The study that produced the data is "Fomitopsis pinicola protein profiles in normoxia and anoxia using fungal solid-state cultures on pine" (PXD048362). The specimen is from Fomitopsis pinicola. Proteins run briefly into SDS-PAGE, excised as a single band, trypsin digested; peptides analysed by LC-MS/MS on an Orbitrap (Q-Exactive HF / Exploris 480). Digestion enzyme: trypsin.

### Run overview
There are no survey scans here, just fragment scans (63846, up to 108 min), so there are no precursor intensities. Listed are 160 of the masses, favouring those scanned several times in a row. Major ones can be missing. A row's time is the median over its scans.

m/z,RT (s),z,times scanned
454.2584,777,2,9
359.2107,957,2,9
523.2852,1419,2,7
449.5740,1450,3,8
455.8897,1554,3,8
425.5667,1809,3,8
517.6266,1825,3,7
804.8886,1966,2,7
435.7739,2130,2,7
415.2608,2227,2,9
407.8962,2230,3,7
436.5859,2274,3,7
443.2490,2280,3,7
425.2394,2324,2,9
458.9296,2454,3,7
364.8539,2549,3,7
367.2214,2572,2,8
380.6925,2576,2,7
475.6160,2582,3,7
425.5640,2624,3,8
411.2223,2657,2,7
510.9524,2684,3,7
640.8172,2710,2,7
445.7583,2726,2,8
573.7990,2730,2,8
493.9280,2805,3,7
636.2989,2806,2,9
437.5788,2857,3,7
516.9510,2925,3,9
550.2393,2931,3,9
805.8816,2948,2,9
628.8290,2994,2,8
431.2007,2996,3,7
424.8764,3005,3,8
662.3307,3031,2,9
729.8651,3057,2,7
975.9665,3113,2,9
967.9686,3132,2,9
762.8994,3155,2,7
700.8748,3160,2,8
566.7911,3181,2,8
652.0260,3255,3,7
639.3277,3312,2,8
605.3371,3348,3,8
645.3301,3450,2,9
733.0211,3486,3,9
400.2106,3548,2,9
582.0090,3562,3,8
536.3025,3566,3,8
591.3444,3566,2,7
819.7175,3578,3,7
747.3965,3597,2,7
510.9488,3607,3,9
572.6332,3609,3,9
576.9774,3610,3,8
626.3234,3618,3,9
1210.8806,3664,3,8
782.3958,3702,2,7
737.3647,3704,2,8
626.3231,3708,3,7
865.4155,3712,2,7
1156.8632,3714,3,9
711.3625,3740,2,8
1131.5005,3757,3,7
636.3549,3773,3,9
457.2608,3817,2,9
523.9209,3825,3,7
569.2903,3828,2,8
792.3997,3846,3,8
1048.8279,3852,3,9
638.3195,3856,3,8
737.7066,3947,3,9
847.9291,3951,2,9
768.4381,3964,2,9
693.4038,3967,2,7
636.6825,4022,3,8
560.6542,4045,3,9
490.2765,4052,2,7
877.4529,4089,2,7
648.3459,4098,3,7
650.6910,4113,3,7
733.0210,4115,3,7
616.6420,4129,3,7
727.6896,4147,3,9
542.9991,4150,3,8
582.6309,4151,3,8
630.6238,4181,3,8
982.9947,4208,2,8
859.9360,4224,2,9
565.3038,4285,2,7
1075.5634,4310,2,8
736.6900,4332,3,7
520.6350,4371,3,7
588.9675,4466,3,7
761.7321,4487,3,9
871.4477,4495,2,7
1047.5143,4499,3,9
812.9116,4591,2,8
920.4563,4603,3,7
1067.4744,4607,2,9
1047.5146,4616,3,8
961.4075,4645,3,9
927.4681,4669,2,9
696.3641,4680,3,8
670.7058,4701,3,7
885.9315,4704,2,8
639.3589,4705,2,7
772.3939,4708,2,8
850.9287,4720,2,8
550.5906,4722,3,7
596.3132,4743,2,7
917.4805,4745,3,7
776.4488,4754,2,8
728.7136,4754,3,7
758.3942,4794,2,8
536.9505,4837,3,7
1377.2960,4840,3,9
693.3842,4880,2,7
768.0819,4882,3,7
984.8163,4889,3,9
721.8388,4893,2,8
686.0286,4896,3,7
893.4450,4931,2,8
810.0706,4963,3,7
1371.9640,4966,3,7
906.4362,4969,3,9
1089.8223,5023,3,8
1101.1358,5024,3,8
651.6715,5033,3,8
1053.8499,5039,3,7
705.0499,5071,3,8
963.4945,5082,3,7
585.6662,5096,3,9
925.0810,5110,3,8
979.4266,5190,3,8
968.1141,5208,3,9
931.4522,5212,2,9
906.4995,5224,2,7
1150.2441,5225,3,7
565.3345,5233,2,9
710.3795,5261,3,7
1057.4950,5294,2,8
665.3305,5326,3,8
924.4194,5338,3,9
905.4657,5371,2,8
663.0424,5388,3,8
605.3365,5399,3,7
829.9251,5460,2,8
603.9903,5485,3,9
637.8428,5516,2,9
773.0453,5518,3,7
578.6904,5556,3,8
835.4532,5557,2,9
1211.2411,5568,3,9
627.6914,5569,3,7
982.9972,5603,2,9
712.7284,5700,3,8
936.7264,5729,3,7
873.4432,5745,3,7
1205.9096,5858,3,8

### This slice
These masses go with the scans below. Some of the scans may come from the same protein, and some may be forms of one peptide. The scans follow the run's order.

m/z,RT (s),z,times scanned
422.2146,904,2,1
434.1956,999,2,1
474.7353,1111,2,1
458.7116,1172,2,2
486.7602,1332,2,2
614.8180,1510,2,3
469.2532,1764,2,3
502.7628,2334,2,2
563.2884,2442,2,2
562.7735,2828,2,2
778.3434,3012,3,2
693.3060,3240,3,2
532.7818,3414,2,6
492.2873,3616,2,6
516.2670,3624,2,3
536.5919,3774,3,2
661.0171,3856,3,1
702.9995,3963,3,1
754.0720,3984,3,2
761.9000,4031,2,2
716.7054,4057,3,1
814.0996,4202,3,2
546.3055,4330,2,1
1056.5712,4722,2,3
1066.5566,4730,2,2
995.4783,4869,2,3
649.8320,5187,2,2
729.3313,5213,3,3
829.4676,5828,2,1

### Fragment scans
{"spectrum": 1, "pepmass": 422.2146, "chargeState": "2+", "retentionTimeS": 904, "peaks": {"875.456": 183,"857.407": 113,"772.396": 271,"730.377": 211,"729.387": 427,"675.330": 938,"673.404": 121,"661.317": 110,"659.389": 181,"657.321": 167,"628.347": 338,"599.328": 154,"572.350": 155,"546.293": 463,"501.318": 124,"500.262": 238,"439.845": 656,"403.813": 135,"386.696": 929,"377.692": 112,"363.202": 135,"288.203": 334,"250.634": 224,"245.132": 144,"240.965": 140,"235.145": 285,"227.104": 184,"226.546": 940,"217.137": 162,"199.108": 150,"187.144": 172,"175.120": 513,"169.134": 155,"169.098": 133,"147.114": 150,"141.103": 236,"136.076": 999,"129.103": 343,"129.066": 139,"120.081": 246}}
Annotation: y1 = 175.120, y2 = 288.203, y4 = 546.293, y5 = 675.330, y6 = 772.396, y6(2+) = 386.696, b2 = 169.098, y5-H2O = 657.321, y6-H2O(2+) = 377.692, a2 = 141.103
Matches:
* APEEEIR: 0.98

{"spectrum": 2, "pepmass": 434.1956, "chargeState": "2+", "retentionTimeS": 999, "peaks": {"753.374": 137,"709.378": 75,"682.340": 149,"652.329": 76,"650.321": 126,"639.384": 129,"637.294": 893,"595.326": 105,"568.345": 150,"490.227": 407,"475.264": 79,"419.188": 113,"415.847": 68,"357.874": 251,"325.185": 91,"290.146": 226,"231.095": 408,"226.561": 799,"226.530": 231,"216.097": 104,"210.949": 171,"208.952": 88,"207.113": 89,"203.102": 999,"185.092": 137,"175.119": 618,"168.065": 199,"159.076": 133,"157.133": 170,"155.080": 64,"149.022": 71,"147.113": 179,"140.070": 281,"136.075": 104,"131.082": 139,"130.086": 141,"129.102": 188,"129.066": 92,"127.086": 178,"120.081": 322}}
Annotation: y1 = 175.119, y2 = 290.146, y3 = 419.188, y4 = 490.227, y5 = 637.294, b2 = 231.095, a2 = 203.102, imm. F = 120.081
Matches:
* TEFAEDR: 0.98

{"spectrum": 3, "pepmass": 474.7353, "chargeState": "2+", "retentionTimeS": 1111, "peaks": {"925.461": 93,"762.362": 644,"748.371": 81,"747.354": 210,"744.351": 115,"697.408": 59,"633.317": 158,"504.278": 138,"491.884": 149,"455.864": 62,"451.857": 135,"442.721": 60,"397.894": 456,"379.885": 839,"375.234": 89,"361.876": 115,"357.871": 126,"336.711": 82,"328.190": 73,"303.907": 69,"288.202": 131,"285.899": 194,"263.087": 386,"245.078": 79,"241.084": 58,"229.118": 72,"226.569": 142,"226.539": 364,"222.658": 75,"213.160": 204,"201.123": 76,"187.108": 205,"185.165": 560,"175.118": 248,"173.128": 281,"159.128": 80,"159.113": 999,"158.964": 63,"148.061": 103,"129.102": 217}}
Annotation: y1 = 175.118, y3 = 375.234, y4 = 504.278, y5 = 633.317, y6 = 762.362, b2 = 187.108, y6-H2O = 744.351, a2 = 159.113
Matches:
* VSEEELSR: 0.99

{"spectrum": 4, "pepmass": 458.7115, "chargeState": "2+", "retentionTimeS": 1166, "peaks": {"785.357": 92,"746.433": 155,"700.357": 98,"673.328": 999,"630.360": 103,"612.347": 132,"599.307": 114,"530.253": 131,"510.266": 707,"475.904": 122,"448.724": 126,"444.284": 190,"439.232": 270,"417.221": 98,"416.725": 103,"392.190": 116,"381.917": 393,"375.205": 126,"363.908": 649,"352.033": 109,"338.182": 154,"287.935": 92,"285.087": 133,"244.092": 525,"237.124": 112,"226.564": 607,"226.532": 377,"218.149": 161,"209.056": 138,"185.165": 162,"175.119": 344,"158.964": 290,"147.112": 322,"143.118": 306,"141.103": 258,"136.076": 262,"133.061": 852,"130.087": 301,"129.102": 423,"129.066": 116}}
Annotation: y1 = 175.119, y2 = 338.182, y3 = 439.232, y4 = 510.266, y5 = 673.328, b2 = 244.092, y6-H2O(2+) = 392.190, imm. Y = 136.076
Matches:
* DQYATYR: 0.98

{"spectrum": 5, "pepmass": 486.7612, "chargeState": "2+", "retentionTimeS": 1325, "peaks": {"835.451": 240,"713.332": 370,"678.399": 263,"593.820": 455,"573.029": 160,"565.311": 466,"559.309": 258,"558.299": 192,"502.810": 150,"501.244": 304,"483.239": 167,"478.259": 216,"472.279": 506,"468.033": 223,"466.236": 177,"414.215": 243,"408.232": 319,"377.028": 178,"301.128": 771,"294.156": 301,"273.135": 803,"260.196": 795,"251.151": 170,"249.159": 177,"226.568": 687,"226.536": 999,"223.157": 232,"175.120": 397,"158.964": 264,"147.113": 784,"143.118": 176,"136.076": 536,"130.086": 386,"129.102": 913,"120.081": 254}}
Annotation: y1 = 147.113, y2 = 260.196, y4 = 472.279, y5 = 559.309, y7 = 835.451, b2 = 301.128, b3 = 414.215, b4 = 501.244, b6 = 713.332, y1-H2O = 129.102, y1-NH3 = 130.086, b4-H2O = 483.239, a2 = 273.135, imm. Y = 136.076
Matches:
* HYLSPDIK: 0.99

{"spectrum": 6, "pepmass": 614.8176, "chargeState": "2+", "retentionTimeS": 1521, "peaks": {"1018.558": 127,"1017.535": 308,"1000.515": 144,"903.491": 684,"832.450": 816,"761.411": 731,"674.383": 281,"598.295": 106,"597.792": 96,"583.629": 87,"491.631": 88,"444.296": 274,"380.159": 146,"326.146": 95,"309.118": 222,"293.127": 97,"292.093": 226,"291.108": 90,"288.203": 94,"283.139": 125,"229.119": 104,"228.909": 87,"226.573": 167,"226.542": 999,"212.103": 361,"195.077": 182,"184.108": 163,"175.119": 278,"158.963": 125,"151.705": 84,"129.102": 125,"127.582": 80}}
Annotation: y1 = 175.119, y4 = 444.296, y6 = 674.383, y7 = 761.411, y8 = 832.450, y9 = 903.491, y10 = 1017.535, b2 = 212.103, b3 = 326.146, y10-NH3 = 1000.515, b2-NH3 = 195.077, b3-NH3 = 309.118, b4-NH3 = 380.159, a2 = 184.108, internal PNA = 283.139
Matches:
* NPNAASTEGLVR: 0.99

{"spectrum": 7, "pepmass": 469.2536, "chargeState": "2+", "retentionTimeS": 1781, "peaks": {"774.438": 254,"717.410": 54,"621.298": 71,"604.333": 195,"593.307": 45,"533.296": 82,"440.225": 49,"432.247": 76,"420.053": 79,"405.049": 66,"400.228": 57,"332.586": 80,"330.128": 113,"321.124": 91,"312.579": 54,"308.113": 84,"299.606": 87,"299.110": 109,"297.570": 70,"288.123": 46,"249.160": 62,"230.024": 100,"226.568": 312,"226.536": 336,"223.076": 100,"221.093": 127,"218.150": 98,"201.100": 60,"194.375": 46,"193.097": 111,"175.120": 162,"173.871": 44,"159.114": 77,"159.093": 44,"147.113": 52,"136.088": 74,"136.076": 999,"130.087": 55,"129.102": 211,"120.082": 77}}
Annotation: y1 = 147.113, y2 = 218.150, y4 = 432.247, y5 = 533.296, y6 = 604.333, y7 = 717.410, y8 = 774.438, b2 = 221.093, b6 = 621.298, y1-H2O = 129.102, y1-NH3 = 130.087, a2 = 193.097, imm. Y = 136.076
Matches:
* YGLATDVAK: 0.99

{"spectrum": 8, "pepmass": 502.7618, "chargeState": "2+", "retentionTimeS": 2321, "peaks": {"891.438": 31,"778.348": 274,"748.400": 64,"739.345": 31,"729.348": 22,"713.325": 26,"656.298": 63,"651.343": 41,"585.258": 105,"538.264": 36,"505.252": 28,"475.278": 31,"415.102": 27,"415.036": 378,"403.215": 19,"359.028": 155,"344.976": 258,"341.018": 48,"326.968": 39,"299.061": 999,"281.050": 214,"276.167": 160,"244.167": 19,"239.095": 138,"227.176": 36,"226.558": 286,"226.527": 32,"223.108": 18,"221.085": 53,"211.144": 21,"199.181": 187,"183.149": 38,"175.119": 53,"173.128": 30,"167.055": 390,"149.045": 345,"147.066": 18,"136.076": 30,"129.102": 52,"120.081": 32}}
Annotation: y1 = 175.119, y4 = 505.252, y7 = 778.348, y8 = 891.438, b2 = 227.176, a2 = 199.181
Matches:
* LIGSEGWSR: 0.60
* anything else: 0.40
Another precursor seems to contribute: RSEPDATPLFDTR [z=3] - y2 = 276.167, y4 = 538.264, y5 = 651.343, b6 = 656.298, y6 = 748.400

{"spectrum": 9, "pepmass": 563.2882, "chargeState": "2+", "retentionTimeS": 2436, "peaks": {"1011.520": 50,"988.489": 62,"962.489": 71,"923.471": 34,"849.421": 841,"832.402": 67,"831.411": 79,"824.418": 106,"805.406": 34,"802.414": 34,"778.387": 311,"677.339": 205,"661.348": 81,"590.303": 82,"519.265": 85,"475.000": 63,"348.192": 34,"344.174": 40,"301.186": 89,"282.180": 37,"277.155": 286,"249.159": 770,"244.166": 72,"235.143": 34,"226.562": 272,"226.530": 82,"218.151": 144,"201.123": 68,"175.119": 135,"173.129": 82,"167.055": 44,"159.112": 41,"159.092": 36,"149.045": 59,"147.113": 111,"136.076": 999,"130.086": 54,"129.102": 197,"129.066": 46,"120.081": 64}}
Annotation: y1 = 175.119, y4 = 519.265, y5 = 590.303, y6 = 677.339, y7 = 778.387, y8 = 849.421, y9 = 962.489, b2 = 277.155, b3 = 348.192, y2-NH3 = 344.174, y8-H2O = 831.411, y8-NH3 = 832.402, a2 = 249.159, imm. Y = 136.076, imm. W = 159.092
Matches:
* YLATSASAWR: 0.99

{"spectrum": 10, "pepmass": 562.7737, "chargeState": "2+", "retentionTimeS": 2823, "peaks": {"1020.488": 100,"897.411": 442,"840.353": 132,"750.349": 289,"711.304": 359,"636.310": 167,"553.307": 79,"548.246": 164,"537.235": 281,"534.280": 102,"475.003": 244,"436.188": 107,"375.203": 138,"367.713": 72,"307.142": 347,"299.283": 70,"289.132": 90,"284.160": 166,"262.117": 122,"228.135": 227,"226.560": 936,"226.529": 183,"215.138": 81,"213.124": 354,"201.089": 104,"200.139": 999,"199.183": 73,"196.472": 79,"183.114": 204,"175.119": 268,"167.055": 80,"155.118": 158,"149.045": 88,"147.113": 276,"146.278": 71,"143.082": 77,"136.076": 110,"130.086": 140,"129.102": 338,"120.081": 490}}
Annotation: y1 = 147.113, y2 = 307.142, y3 = 436.188, y4 = 537.235, y5 = 636.310, y6 = 750.349, y7 = 897.411, b2 = 228.135, b3 = 375.203, y1-H2O = 129.102, y1-NH3 = 130.086, y2-H2O = 289.132, a2 = 200.139, internal FN = 262.117, imm. F = 120.081
Matches:
* NLFNVTEC(cam)K: 0.99

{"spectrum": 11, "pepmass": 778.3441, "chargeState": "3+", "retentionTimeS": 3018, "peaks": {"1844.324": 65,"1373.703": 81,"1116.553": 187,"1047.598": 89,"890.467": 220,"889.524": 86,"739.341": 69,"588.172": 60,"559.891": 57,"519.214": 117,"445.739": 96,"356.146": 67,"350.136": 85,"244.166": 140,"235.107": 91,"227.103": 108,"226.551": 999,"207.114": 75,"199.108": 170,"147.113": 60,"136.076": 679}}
Annotation: y1 = 147.113, y2 = 244.166, y7 = 890.467, y7(2+) = 445.739, y9 = 1116.553, b2 = 235.107, b3 = 350.136, a2 = 207.114, internal EP-CO = 199.108, internal EP = 227.103, internal EPE = 356.146, internal PEEY = 519.214, imm. Y = 136.076
Matches:
* YADMDETYVEPEPEEYKPK: 0.90

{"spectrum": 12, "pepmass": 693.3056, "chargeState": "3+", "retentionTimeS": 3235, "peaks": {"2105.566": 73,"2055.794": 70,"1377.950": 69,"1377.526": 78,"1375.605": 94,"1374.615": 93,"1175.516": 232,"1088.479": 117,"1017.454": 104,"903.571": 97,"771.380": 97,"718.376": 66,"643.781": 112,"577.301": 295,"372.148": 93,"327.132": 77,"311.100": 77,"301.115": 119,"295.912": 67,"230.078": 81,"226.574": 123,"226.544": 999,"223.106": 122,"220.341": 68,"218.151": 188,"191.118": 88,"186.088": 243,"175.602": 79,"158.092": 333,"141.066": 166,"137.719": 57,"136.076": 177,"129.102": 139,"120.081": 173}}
Annotation: y2 = 218.151, y5 = 577.301, y7 = 771.380, y9 = 1017.454, y10 = 1088.479, y11 = 1175.516, y13 = 1374.615, b2 = 186.088, y1-H2O = 129.102, y12-NH3(2+) = 643.781, a2 = 158.092, internal AND = 301.115, imm. F = 120.081
Matches:
* NANDAAFAQSAMDGHPFDAK: 0.90

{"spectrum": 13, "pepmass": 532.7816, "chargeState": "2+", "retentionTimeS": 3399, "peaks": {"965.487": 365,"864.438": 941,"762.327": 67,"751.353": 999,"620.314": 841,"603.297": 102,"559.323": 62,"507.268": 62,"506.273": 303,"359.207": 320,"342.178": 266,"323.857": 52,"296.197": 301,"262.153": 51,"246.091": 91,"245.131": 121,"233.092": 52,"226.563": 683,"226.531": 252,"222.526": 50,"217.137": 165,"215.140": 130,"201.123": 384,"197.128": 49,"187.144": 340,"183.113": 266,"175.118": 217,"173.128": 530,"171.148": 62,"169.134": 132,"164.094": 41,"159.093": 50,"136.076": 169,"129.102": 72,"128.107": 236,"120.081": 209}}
Annotation: y1 = 175.118, y2 = 262.153, y3 = 359.207, y4 = 506.273, y5 = 620.314, y6 = 751.353, y7 = 864.438, y8 = 965.487, b2 = 201.123, y3-NH3 = 342.178, y4-NH3(2+) = 245.131, y5-NH3 = 603.297, b2-H2O = 183.113, b3-H2O = 296.197, a2 = 173.128, internal TL-CO = 187.144, internal TL-H2O = 197.128, internal TL = 215.140, internal MN = 246.091, imm. F = 120.081
Matches:
* VTLMNFPSR: 0.99

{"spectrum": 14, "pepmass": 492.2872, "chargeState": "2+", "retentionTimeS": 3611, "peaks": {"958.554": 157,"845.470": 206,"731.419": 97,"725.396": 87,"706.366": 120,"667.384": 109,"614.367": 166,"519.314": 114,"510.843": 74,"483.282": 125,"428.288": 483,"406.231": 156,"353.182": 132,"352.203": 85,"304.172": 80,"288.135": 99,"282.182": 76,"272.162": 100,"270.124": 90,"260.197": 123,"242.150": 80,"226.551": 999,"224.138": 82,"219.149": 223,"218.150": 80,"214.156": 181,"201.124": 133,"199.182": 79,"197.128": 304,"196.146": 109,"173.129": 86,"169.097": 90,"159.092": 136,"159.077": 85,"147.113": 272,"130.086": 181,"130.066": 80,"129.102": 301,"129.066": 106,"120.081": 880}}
Annotation: y1 = 147.113, y2 = 260.197, y4 = 428.288, y5 = 614.367, b2 = 242.150, y1-H2O = 129.102, y1-NH3 = 130.086, y6-NH3 = 725.396, b2-H2O = 224.138, b3-NH3 = 353.182, b6-H2O = 706.366, a2 = 214.156, prec-H2O(2+) = 483.282, internal PAL = 282.182, imm. W = 159.092
Matches:
* QLQWPALK: 0.99

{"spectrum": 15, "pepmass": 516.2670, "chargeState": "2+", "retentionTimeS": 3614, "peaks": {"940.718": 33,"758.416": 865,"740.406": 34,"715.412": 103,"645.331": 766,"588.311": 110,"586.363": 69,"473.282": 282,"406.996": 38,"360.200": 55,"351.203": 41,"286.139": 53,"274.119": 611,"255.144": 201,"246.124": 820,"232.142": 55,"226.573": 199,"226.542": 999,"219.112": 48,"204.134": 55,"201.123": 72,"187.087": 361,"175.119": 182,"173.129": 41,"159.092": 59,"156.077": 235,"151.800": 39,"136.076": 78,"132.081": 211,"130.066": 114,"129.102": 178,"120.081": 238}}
Annotation: y1 = 175.119, y2 = 232.142, y3 = 360.200, y4 = 473.282, y5 = 588.311, y6 = 645.331, y7 = 758.416, b2 = 274.119, y7-H2O = 740.406, a2 = 246.124, internal LGD = 286.139, imm. W = 159.092
Matches:
* SWLGDLQGR: 0.99

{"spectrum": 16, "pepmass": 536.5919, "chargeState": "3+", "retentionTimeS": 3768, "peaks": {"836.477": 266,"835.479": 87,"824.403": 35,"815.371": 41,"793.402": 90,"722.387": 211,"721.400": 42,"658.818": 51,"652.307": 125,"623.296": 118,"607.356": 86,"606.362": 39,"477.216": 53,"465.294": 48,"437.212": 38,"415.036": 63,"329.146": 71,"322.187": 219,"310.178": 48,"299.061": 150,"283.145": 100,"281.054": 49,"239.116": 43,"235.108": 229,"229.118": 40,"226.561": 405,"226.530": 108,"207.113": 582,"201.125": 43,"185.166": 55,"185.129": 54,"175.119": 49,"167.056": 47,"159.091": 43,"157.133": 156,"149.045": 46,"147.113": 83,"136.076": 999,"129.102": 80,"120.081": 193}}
Annotation: y1 = 175.119, y2 = 322.187, y3 = 437.212, y4 = 623.296, y6 = 793.402, b2 = 239.116, b6 = 652.307, b7 = 815.371, imm. F = 120.081, imm. Y = 136.076, imm. W = 159.091
Matches:
* HTLENGYAVWDFR: 0.99

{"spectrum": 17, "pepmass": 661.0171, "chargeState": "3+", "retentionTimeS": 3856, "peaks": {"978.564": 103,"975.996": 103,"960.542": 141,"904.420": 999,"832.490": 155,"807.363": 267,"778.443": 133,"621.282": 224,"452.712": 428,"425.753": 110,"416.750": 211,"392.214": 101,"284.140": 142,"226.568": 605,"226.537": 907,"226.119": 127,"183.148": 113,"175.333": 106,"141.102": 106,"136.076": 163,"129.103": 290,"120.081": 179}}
Annotation: y4 = 392.214, y6 = 621.282, y7 = 807.363, y8 = 904.420, y8(2+) = 452.712, b3 = 226.119, b8 = 778.443, b10 = 978.564, y1-H2O = 129.103, b10-H2O = 960.542, internal PW = 284.140
Matches:
* GAPIKPVDISVPWNDSTGK: 0.90

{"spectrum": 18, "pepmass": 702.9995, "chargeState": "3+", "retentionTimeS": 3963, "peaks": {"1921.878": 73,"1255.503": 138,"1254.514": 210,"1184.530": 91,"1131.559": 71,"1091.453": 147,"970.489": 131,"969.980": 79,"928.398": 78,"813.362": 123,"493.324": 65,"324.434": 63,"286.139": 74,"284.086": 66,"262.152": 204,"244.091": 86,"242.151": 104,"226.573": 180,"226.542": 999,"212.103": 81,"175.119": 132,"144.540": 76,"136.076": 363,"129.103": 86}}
Annotation: y1 = 175.119, y2 = 262.152, y7 = 813.362, y8 = 928.398, y9 = 1091.453, y10 = 1254.514, b2 = 244.091, b3-NH3 = 284.086, internal GAL = 242.151, internal DGL = 286.139, imm. Y = 136.076
Matches:
* QDGLVGALVYYDGQHNDSR: 0.90

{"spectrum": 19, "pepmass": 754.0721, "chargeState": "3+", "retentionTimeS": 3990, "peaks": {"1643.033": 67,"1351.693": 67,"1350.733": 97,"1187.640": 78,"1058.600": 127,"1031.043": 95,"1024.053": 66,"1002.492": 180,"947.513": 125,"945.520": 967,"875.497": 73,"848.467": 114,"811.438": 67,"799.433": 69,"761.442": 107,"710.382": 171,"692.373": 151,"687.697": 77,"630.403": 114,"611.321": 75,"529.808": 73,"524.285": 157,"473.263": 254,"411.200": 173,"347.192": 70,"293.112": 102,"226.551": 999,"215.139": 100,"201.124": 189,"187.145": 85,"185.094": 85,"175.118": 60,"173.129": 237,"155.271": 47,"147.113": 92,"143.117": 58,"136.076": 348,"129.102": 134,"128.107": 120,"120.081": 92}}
Annotation: y1 = 147.113, y6 = 630.403, y7 = 761.442, y8 = 848.467, y9 = 945.520, y9(2+) = 473.263, y10 = 1058.600, y10(2+) = 529.808, y11 = 1187.640, y12 = 1350.733, b2 = 201.124, b6 = 611.321, b8 = 811.438, y1-H2O = 129.102, a2 = 173.129, internal PS = 185.094, internal YE = 293.112, internal PGQQ = 411.200, internal PGQQI = 524.285, imm. Y = 136.076
Matches:
* VTPGQQISVYELPSMGLQGKK: 0.99

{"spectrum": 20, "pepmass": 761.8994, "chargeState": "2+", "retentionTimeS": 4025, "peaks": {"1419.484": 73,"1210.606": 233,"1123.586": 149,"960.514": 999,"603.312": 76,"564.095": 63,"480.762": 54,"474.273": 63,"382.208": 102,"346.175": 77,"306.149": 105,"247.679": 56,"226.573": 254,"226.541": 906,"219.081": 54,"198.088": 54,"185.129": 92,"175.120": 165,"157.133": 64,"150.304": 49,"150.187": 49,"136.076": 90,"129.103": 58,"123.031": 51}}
Annotation: y1 = 175.120, y4 = 474.273, y5 = 603.312, y8 = 960.514, y8(2+) = 480.762, y9 = 1123.586, y10 = 1210.606, b2 = 185.129, b4-H2O = 382.208, a2 = 157.133, imm. Y = 136.076
Matches:
* LAQSYPFIEAEVR: 0.99

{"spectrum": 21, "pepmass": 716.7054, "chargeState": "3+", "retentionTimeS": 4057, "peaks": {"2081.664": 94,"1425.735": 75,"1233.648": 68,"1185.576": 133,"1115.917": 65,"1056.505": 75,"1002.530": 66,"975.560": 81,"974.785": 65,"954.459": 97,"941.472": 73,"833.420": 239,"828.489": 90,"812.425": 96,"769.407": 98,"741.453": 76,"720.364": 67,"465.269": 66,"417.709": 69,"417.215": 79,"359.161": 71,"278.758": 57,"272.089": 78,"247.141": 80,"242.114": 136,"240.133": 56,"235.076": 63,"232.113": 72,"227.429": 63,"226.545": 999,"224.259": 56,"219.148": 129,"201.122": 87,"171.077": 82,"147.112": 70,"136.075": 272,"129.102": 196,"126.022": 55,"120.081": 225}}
Relative to scan 19, the neutral mass is about 112.10 Da lighter. Recurring here: that scan's b2 and y1. Moved by the same mass, divided by the ion's charge: that scan's y9 to 833.420 (y8 here), y9(2+) to 417.215 (y8(2+) here).
Annotation: y1 = 147.112, y8 = 833.420, y8(2+) = 417.215, y14(2+) = 769.407, b2 = 201.122, y1-H2O = 129.102, b11-NH3 = 1185.576, imm. Y = 136.075
Matches:
* VTPGQQISVYELPSM(ox)GLQGK: 0.60
* anything else: 0.40

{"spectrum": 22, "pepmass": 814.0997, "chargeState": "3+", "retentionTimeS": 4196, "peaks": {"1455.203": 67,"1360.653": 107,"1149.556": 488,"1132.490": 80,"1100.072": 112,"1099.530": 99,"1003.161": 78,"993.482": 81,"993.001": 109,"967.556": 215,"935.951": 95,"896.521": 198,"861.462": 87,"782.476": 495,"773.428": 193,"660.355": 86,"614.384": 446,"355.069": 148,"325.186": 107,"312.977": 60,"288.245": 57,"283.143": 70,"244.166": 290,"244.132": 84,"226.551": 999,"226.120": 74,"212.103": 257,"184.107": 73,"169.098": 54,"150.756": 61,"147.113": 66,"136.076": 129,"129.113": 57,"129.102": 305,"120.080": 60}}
Annotation: y1 = 147.113, y6 = 614.384, y8 = 782.476, y9 = 896.521, y10 = 967.556, b7 = 773.428, b11 = 1149.556, b13 = 1360.653, y1-H2O = 129.102, internal APG = 226.120, internal PNL = 325.186, imm. F = 120.080, imm. R = 129.113
Matches:
* GDRFALISSSDPNLANPAPGITVK: 0.90

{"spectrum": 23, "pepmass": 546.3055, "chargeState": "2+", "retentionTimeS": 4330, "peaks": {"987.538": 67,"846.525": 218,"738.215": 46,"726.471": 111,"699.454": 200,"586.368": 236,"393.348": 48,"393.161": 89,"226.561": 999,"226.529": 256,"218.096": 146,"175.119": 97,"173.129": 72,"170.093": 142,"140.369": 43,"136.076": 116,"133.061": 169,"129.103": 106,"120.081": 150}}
Annotation: y1 = 175.119, y5 = 586.368, y6 = 699.454, y7 = 846.525, b3 = 393.161, a2 = 218.096, imm. F = 120.081
Matches:
* NMFIGLIQR: 0.99

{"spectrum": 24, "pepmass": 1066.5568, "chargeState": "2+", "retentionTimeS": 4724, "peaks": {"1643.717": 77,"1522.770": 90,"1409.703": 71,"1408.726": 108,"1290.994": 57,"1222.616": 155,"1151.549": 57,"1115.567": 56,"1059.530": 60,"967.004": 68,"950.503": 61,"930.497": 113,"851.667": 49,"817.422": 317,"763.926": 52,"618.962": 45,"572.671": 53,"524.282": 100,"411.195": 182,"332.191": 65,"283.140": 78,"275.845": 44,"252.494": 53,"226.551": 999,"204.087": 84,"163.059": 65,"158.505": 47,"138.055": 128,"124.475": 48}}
Compared with scan 19, the neutral mass is about 128.10 Da lighter. Moved by the same mass: that scan's y9 to 817.422 (y8 here), y10 to 930.497 (y9 here), y11 to 1059.530 (y10 here), y12 to 1222.616 (y11 here).
Annotation: y3 = 332.191, y8 = 817.422, y9 = 930.497, y10 = 1059.530, y11 = 1222.616, y13 = 1408.726, internal PGQ = 283.140, internal PGQQ = 411.195, internal PGQQI = 524.282
Matches:
* VTPGQQISVYELPSMGLQGK: 0.90

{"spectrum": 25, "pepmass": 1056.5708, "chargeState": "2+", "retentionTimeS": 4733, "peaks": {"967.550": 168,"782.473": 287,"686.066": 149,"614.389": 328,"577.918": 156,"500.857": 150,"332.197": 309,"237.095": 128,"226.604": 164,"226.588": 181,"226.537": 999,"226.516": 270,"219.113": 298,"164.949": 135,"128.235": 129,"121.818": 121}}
Compared with scan 22, the neutral mass is about 328.15 Da lighter. Shared peaks include scan 22's y6, y8 and y10.
Annotation: y6 = 614.389, y8 = 782.473, y10 = 967.550, b2 = 219.113, b3 = 332.197
Matches:
* FALISSSDPNLANPAPGITVK: 0.90

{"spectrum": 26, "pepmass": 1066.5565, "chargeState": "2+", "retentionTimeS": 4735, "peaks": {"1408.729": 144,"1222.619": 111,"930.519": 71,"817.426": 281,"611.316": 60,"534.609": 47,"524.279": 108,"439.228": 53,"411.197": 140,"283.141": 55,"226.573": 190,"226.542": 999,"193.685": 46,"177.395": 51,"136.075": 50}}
The same precursor as scan 24 and at about the same time. Shared peaks include scan 24's y8, y9, y11 and y13.
Annotation: y8 = 817.426, y9 = 930.519, y11 = 1222.619, y13 = 1408.729, b6 = 611.316, internal PGQ = 283.141, internal PGQQ = 411.197, imm. Y = 136.075
Matches:
* VTPGQQISVYELPSMGLQGK: 0.90

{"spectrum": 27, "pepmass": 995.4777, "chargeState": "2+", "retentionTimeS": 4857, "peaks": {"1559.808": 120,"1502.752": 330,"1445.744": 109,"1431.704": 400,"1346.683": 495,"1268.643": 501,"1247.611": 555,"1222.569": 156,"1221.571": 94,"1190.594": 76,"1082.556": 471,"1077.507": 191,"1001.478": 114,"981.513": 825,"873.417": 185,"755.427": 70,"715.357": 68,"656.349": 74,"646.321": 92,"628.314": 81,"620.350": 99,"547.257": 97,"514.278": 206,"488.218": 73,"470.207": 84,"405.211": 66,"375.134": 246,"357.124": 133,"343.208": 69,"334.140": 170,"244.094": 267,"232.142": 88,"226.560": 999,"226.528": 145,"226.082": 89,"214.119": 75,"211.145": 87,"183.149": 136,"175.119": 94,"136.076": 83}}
Annotation: y1 = 175.119, y3 = 343.208, y6 = 656.349, y9 = 981.513, y10 = 1082.556, y11 = 1268.643, y12 = 1431.704, y13 = 1502.752, b2 = 244.094, b3 = 375.134, b4 = 488.218, b2-H2O = 226.082, b3-H2O = 357.124, b4-H2O = 470.207, imm. Y = 136.076
Matches:
* ENMLAYWTPEVANQPAR: 0.99

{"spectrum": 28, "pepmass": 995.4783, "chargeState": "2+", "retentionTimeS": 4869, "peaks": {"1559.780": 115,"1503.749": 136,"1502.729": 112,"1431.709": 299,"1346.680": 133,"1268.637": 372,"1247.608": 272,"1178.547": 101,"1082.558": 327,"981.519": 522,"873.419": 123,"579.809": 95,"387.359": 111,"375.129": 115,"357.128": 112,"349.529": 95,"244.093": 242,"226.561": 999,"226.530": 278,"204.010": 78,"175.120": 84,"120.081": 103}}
Same precursor as scan 27 and at about the same time. Recurring here: that scan's b2, b3, y1, y9, y10, y11, y12 and y13.
Annotation: y1 = 175.120, y9 = 981.519, y10 = 1082.558, y11 = 1268.637, y12 = 1431.709, y13 = 1502.729, b2 = 244.093, b3 = 375.129, b3-H2O = 357.128
Matches:
* ENMLAYWTPEVANQPAR: 0.99

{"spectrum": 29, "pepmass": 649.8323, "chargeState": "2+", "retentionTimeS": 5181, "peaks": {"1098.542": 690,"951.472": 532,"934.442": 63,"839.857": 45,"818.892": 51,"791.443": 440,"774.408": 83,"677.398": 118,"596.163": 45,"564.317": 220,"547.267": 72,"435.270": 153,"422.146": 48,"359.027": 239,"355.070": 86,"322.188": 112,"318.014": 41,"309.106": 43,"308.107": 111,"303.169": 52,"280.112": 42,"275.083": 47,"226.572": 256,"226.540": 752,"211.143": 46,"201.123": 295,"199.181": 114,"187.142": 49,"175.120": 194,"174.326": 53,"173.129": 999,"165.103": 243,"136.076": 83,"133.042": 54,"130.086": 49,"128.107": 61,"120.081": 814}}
Annotation: y1 = 175.120, y2 = 322.188, y3 = 435.270, y4 = 564.317, y5 = 677.398, y6 = 791.443, y7 = 951.472, y8 = 1098.542, b2 = 201.123, y6-NH3 = 774.408, y7-NH3 = 934.442, a2 = 173.129, internal C(cam)N = 275.083, internal FC(cam)-CO = 280.112, internal FC(cam) = 308.107, imm. F = 120.081, imm. C(cam) = 133.042
Matches:
* SIFC(cam)NLEIFR: 0.99

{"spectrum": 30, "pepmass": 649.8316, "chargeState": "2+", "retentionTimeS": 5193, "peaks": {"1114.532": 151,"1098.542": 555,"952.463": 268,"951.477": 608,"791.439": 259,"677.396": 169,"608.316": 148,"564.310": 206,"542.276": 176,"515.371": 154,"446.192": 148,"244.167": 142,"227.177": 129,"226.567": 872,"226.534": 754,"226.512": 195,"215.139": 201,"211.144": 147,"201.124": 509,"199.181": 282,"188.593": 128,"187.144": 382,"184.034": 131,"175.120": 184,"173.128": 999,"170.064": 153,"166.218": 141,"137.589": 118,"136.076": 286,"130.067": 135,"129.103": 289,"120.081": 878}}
Same precursor as scan 29 and at about the same time. Shared peaks include that scan's b2, y1, y4, y5, y6, y7 and y8.
Annotation: y1 = 175.120, y4 = 564.310, y5 = 677.396, y6 = 791.439, y7 = 951.477, y8 = 1098.542, b2 = 201.124, a2 = 173.128, imm. F = 120.081
Matches:
* SIFC(cam)NLEIFR: 0.99

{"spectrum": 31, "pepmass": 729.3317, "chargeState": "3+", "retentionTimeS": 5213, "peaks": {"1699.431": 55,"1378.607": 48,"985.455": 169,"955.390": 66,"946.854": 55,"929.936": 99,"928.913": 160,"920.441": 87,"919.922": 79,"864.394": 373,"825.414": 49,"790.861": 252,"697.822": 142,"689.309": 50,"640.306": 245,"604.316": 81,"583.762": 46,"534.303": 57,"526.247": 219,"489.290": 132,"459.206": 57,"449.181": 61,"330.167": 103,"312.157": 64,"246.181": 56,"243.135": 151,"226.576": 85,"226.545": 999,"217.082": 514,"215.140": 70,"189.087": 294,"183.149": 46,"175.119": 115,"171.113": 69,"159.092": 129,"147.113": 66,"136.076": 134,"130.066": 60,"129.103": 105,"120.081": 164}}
Annotation: y1 = 175.119, y4 = 489.290, y5 = 604.316, y9(2+) = 526.247, y10(2+) = 583.762, y11(2+) = 640.306, y12(2+) = 697.822, y13(2+) = 790.861, y14(2+) = 864.394, y15(2+) = 928.913, y16(2+) = 985.455, b2 = 217.082, b3 = 330.167, b4 = 459.206, y12-NH3(2+) = 689.309, b3-H2O = 312.157, b11-H2O = 1378.607, a2 = 189.087, internal EL-CO = 215.140, internal EL = 243.135, internal FWD = 449.181, imm. F = 120.081, imm. W = 159.092
Matches:
* SELEFWDLDFNADDTGRR: 0.99

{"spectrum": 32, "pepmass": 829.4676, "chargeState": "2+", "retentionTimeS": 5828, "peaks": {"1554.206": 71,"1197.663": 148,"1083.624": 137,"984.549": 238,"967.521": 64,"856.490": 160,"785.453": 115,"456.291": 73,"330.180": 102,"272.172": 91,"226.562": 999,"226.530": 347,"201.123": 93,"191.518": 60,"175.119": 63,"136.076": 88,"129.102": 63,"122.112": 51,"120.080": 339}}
Annotation: y1 = 175.119, y2 = 272.172, y4 = 456.291, y7 = 785.453, y8 = 856.490, y9 = 984.549, y10 = 1083.624, y11 = 1197.663, b2 = 201.123, y9-NH3 = 967.521, b3-H2O = 330.180, imm. F = 120.080
Matches:
* LSFLNVQATLDALPR: 0.99

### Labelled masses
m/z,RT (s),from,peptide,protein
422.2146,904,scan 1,APEEEIR,Glycerol-3-phosphate dehydrogenase (S8EMD3)
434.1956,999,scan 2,TEFAEDR,PRT1
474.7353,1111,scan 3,VSEEELSR,ABC transporter domain-containing protein (S8DWH0)
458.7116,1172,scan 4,DQYATYR,PRT1
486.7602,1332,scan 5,HYLSPDIK,Glycerol-3-phosphate dehydrogenase (S8EMD3)
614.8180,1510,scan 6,NPNAASTEGLVR,Glycerol-3-phosphate dehydrogenase (S8EMD3)
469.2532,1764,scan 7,YGLATDVAK,Glycerol-3-phosphate dehydrogenase (S8EMD3)
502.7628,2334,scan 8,LIGSEGWSR (uncertain),"Glycerol-3-phosphate dehydrogenase (S8EMD3), if the peptide is right"
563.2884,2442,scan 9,YLATSASAWR,PRT1
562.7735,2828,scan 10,NLFNVTEC(cam)K,PRT1
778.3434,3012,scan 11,YADMDETYVEPEPEEYKPK,PRT1
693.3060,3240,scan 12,NANDAAFAQSAMDGHPFDAK,PRT1
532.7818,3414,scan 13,VTLMNFPSR,PRT1
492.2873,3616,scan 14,QLQWPALK,PRT1
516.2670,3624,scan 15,SWLGDLQGR,PRT1
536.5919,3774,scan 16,HTLENGYAVWDFR,PRT1
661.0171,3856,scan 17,GAPIKPVDISVPWNDSTGK,PRT1
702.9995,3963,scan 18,QDGLVGALVYYDGQHNDSR,Glycerol-3-phosphate dehydrogenase (S8EMD3)
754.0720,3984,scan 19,VTPGQQISVYELPSMGLQGKK,PRT1
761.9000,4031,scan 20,LAQSYPFIEAEVR,Glycerol-3-phosphate dehydrogenase (S8EMD3)
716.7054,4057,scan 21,VTPGQQISVYELPSM(ox)GLQGK (uncertain),"PRT1, if the peptide is right"
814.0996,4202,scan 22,GDRFALISSSDPNLANPAPGITVK,PRT1
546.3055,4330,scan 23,NMFIGLIQR,Glycerol-3-phosphate dehydrogenase (S8EMD3)
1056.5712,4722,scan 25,FALISSSDPNLANPAPGITVK,PRT1
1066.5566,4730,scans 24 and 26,VTPGQQISVYELPSMGLQGK,PRT1
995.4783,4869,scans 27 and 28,ENMLAYWTPEVANQPAR,PRT1
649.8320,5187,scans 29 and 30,SIFC(cam)NLEIFR,PRT1
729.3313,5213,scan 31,SELEFWDLDFNADDTGRR,PRT1
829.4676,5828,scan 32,LSFLNVQATLDALPR,Glycerol-3-phosphate dehydrogenase (S8EMD3)

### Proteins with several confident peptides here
- Scans 1, 5, 6, 7, 18, 20, 23 and 32: 8 peptides of Glycerol-3-phosphate dehydrogenase (FOMPIDRAFT_1021588, S8EMD3, Fomitopsis schrenkii). These scans cover residues 221-239, 375-381, 389-396, 415-426, 487-504, 535-547 and 568-582 of its 760 residues. Scan 8 may belong here too.
- Scans 2, 4, 9, 10, 11, 12, 13, 14, 15, 16, 17, 19, 22, 24, 25, 26, 27, 28, 29, 30 and 31: 18 peptides of Eukaryotic translation initiation factor 3 subunit B (PRT1, S8E830, Fomitopsis schrenkii). These scans cover residues 66-84, 95-114, 128-146, 151-166, 300-307, 318-338, 375-400, 407-415, 438-447, 473-496, 545-562, 596-618 and 697-703 of its 741 residues. Scan 21 may belong here too.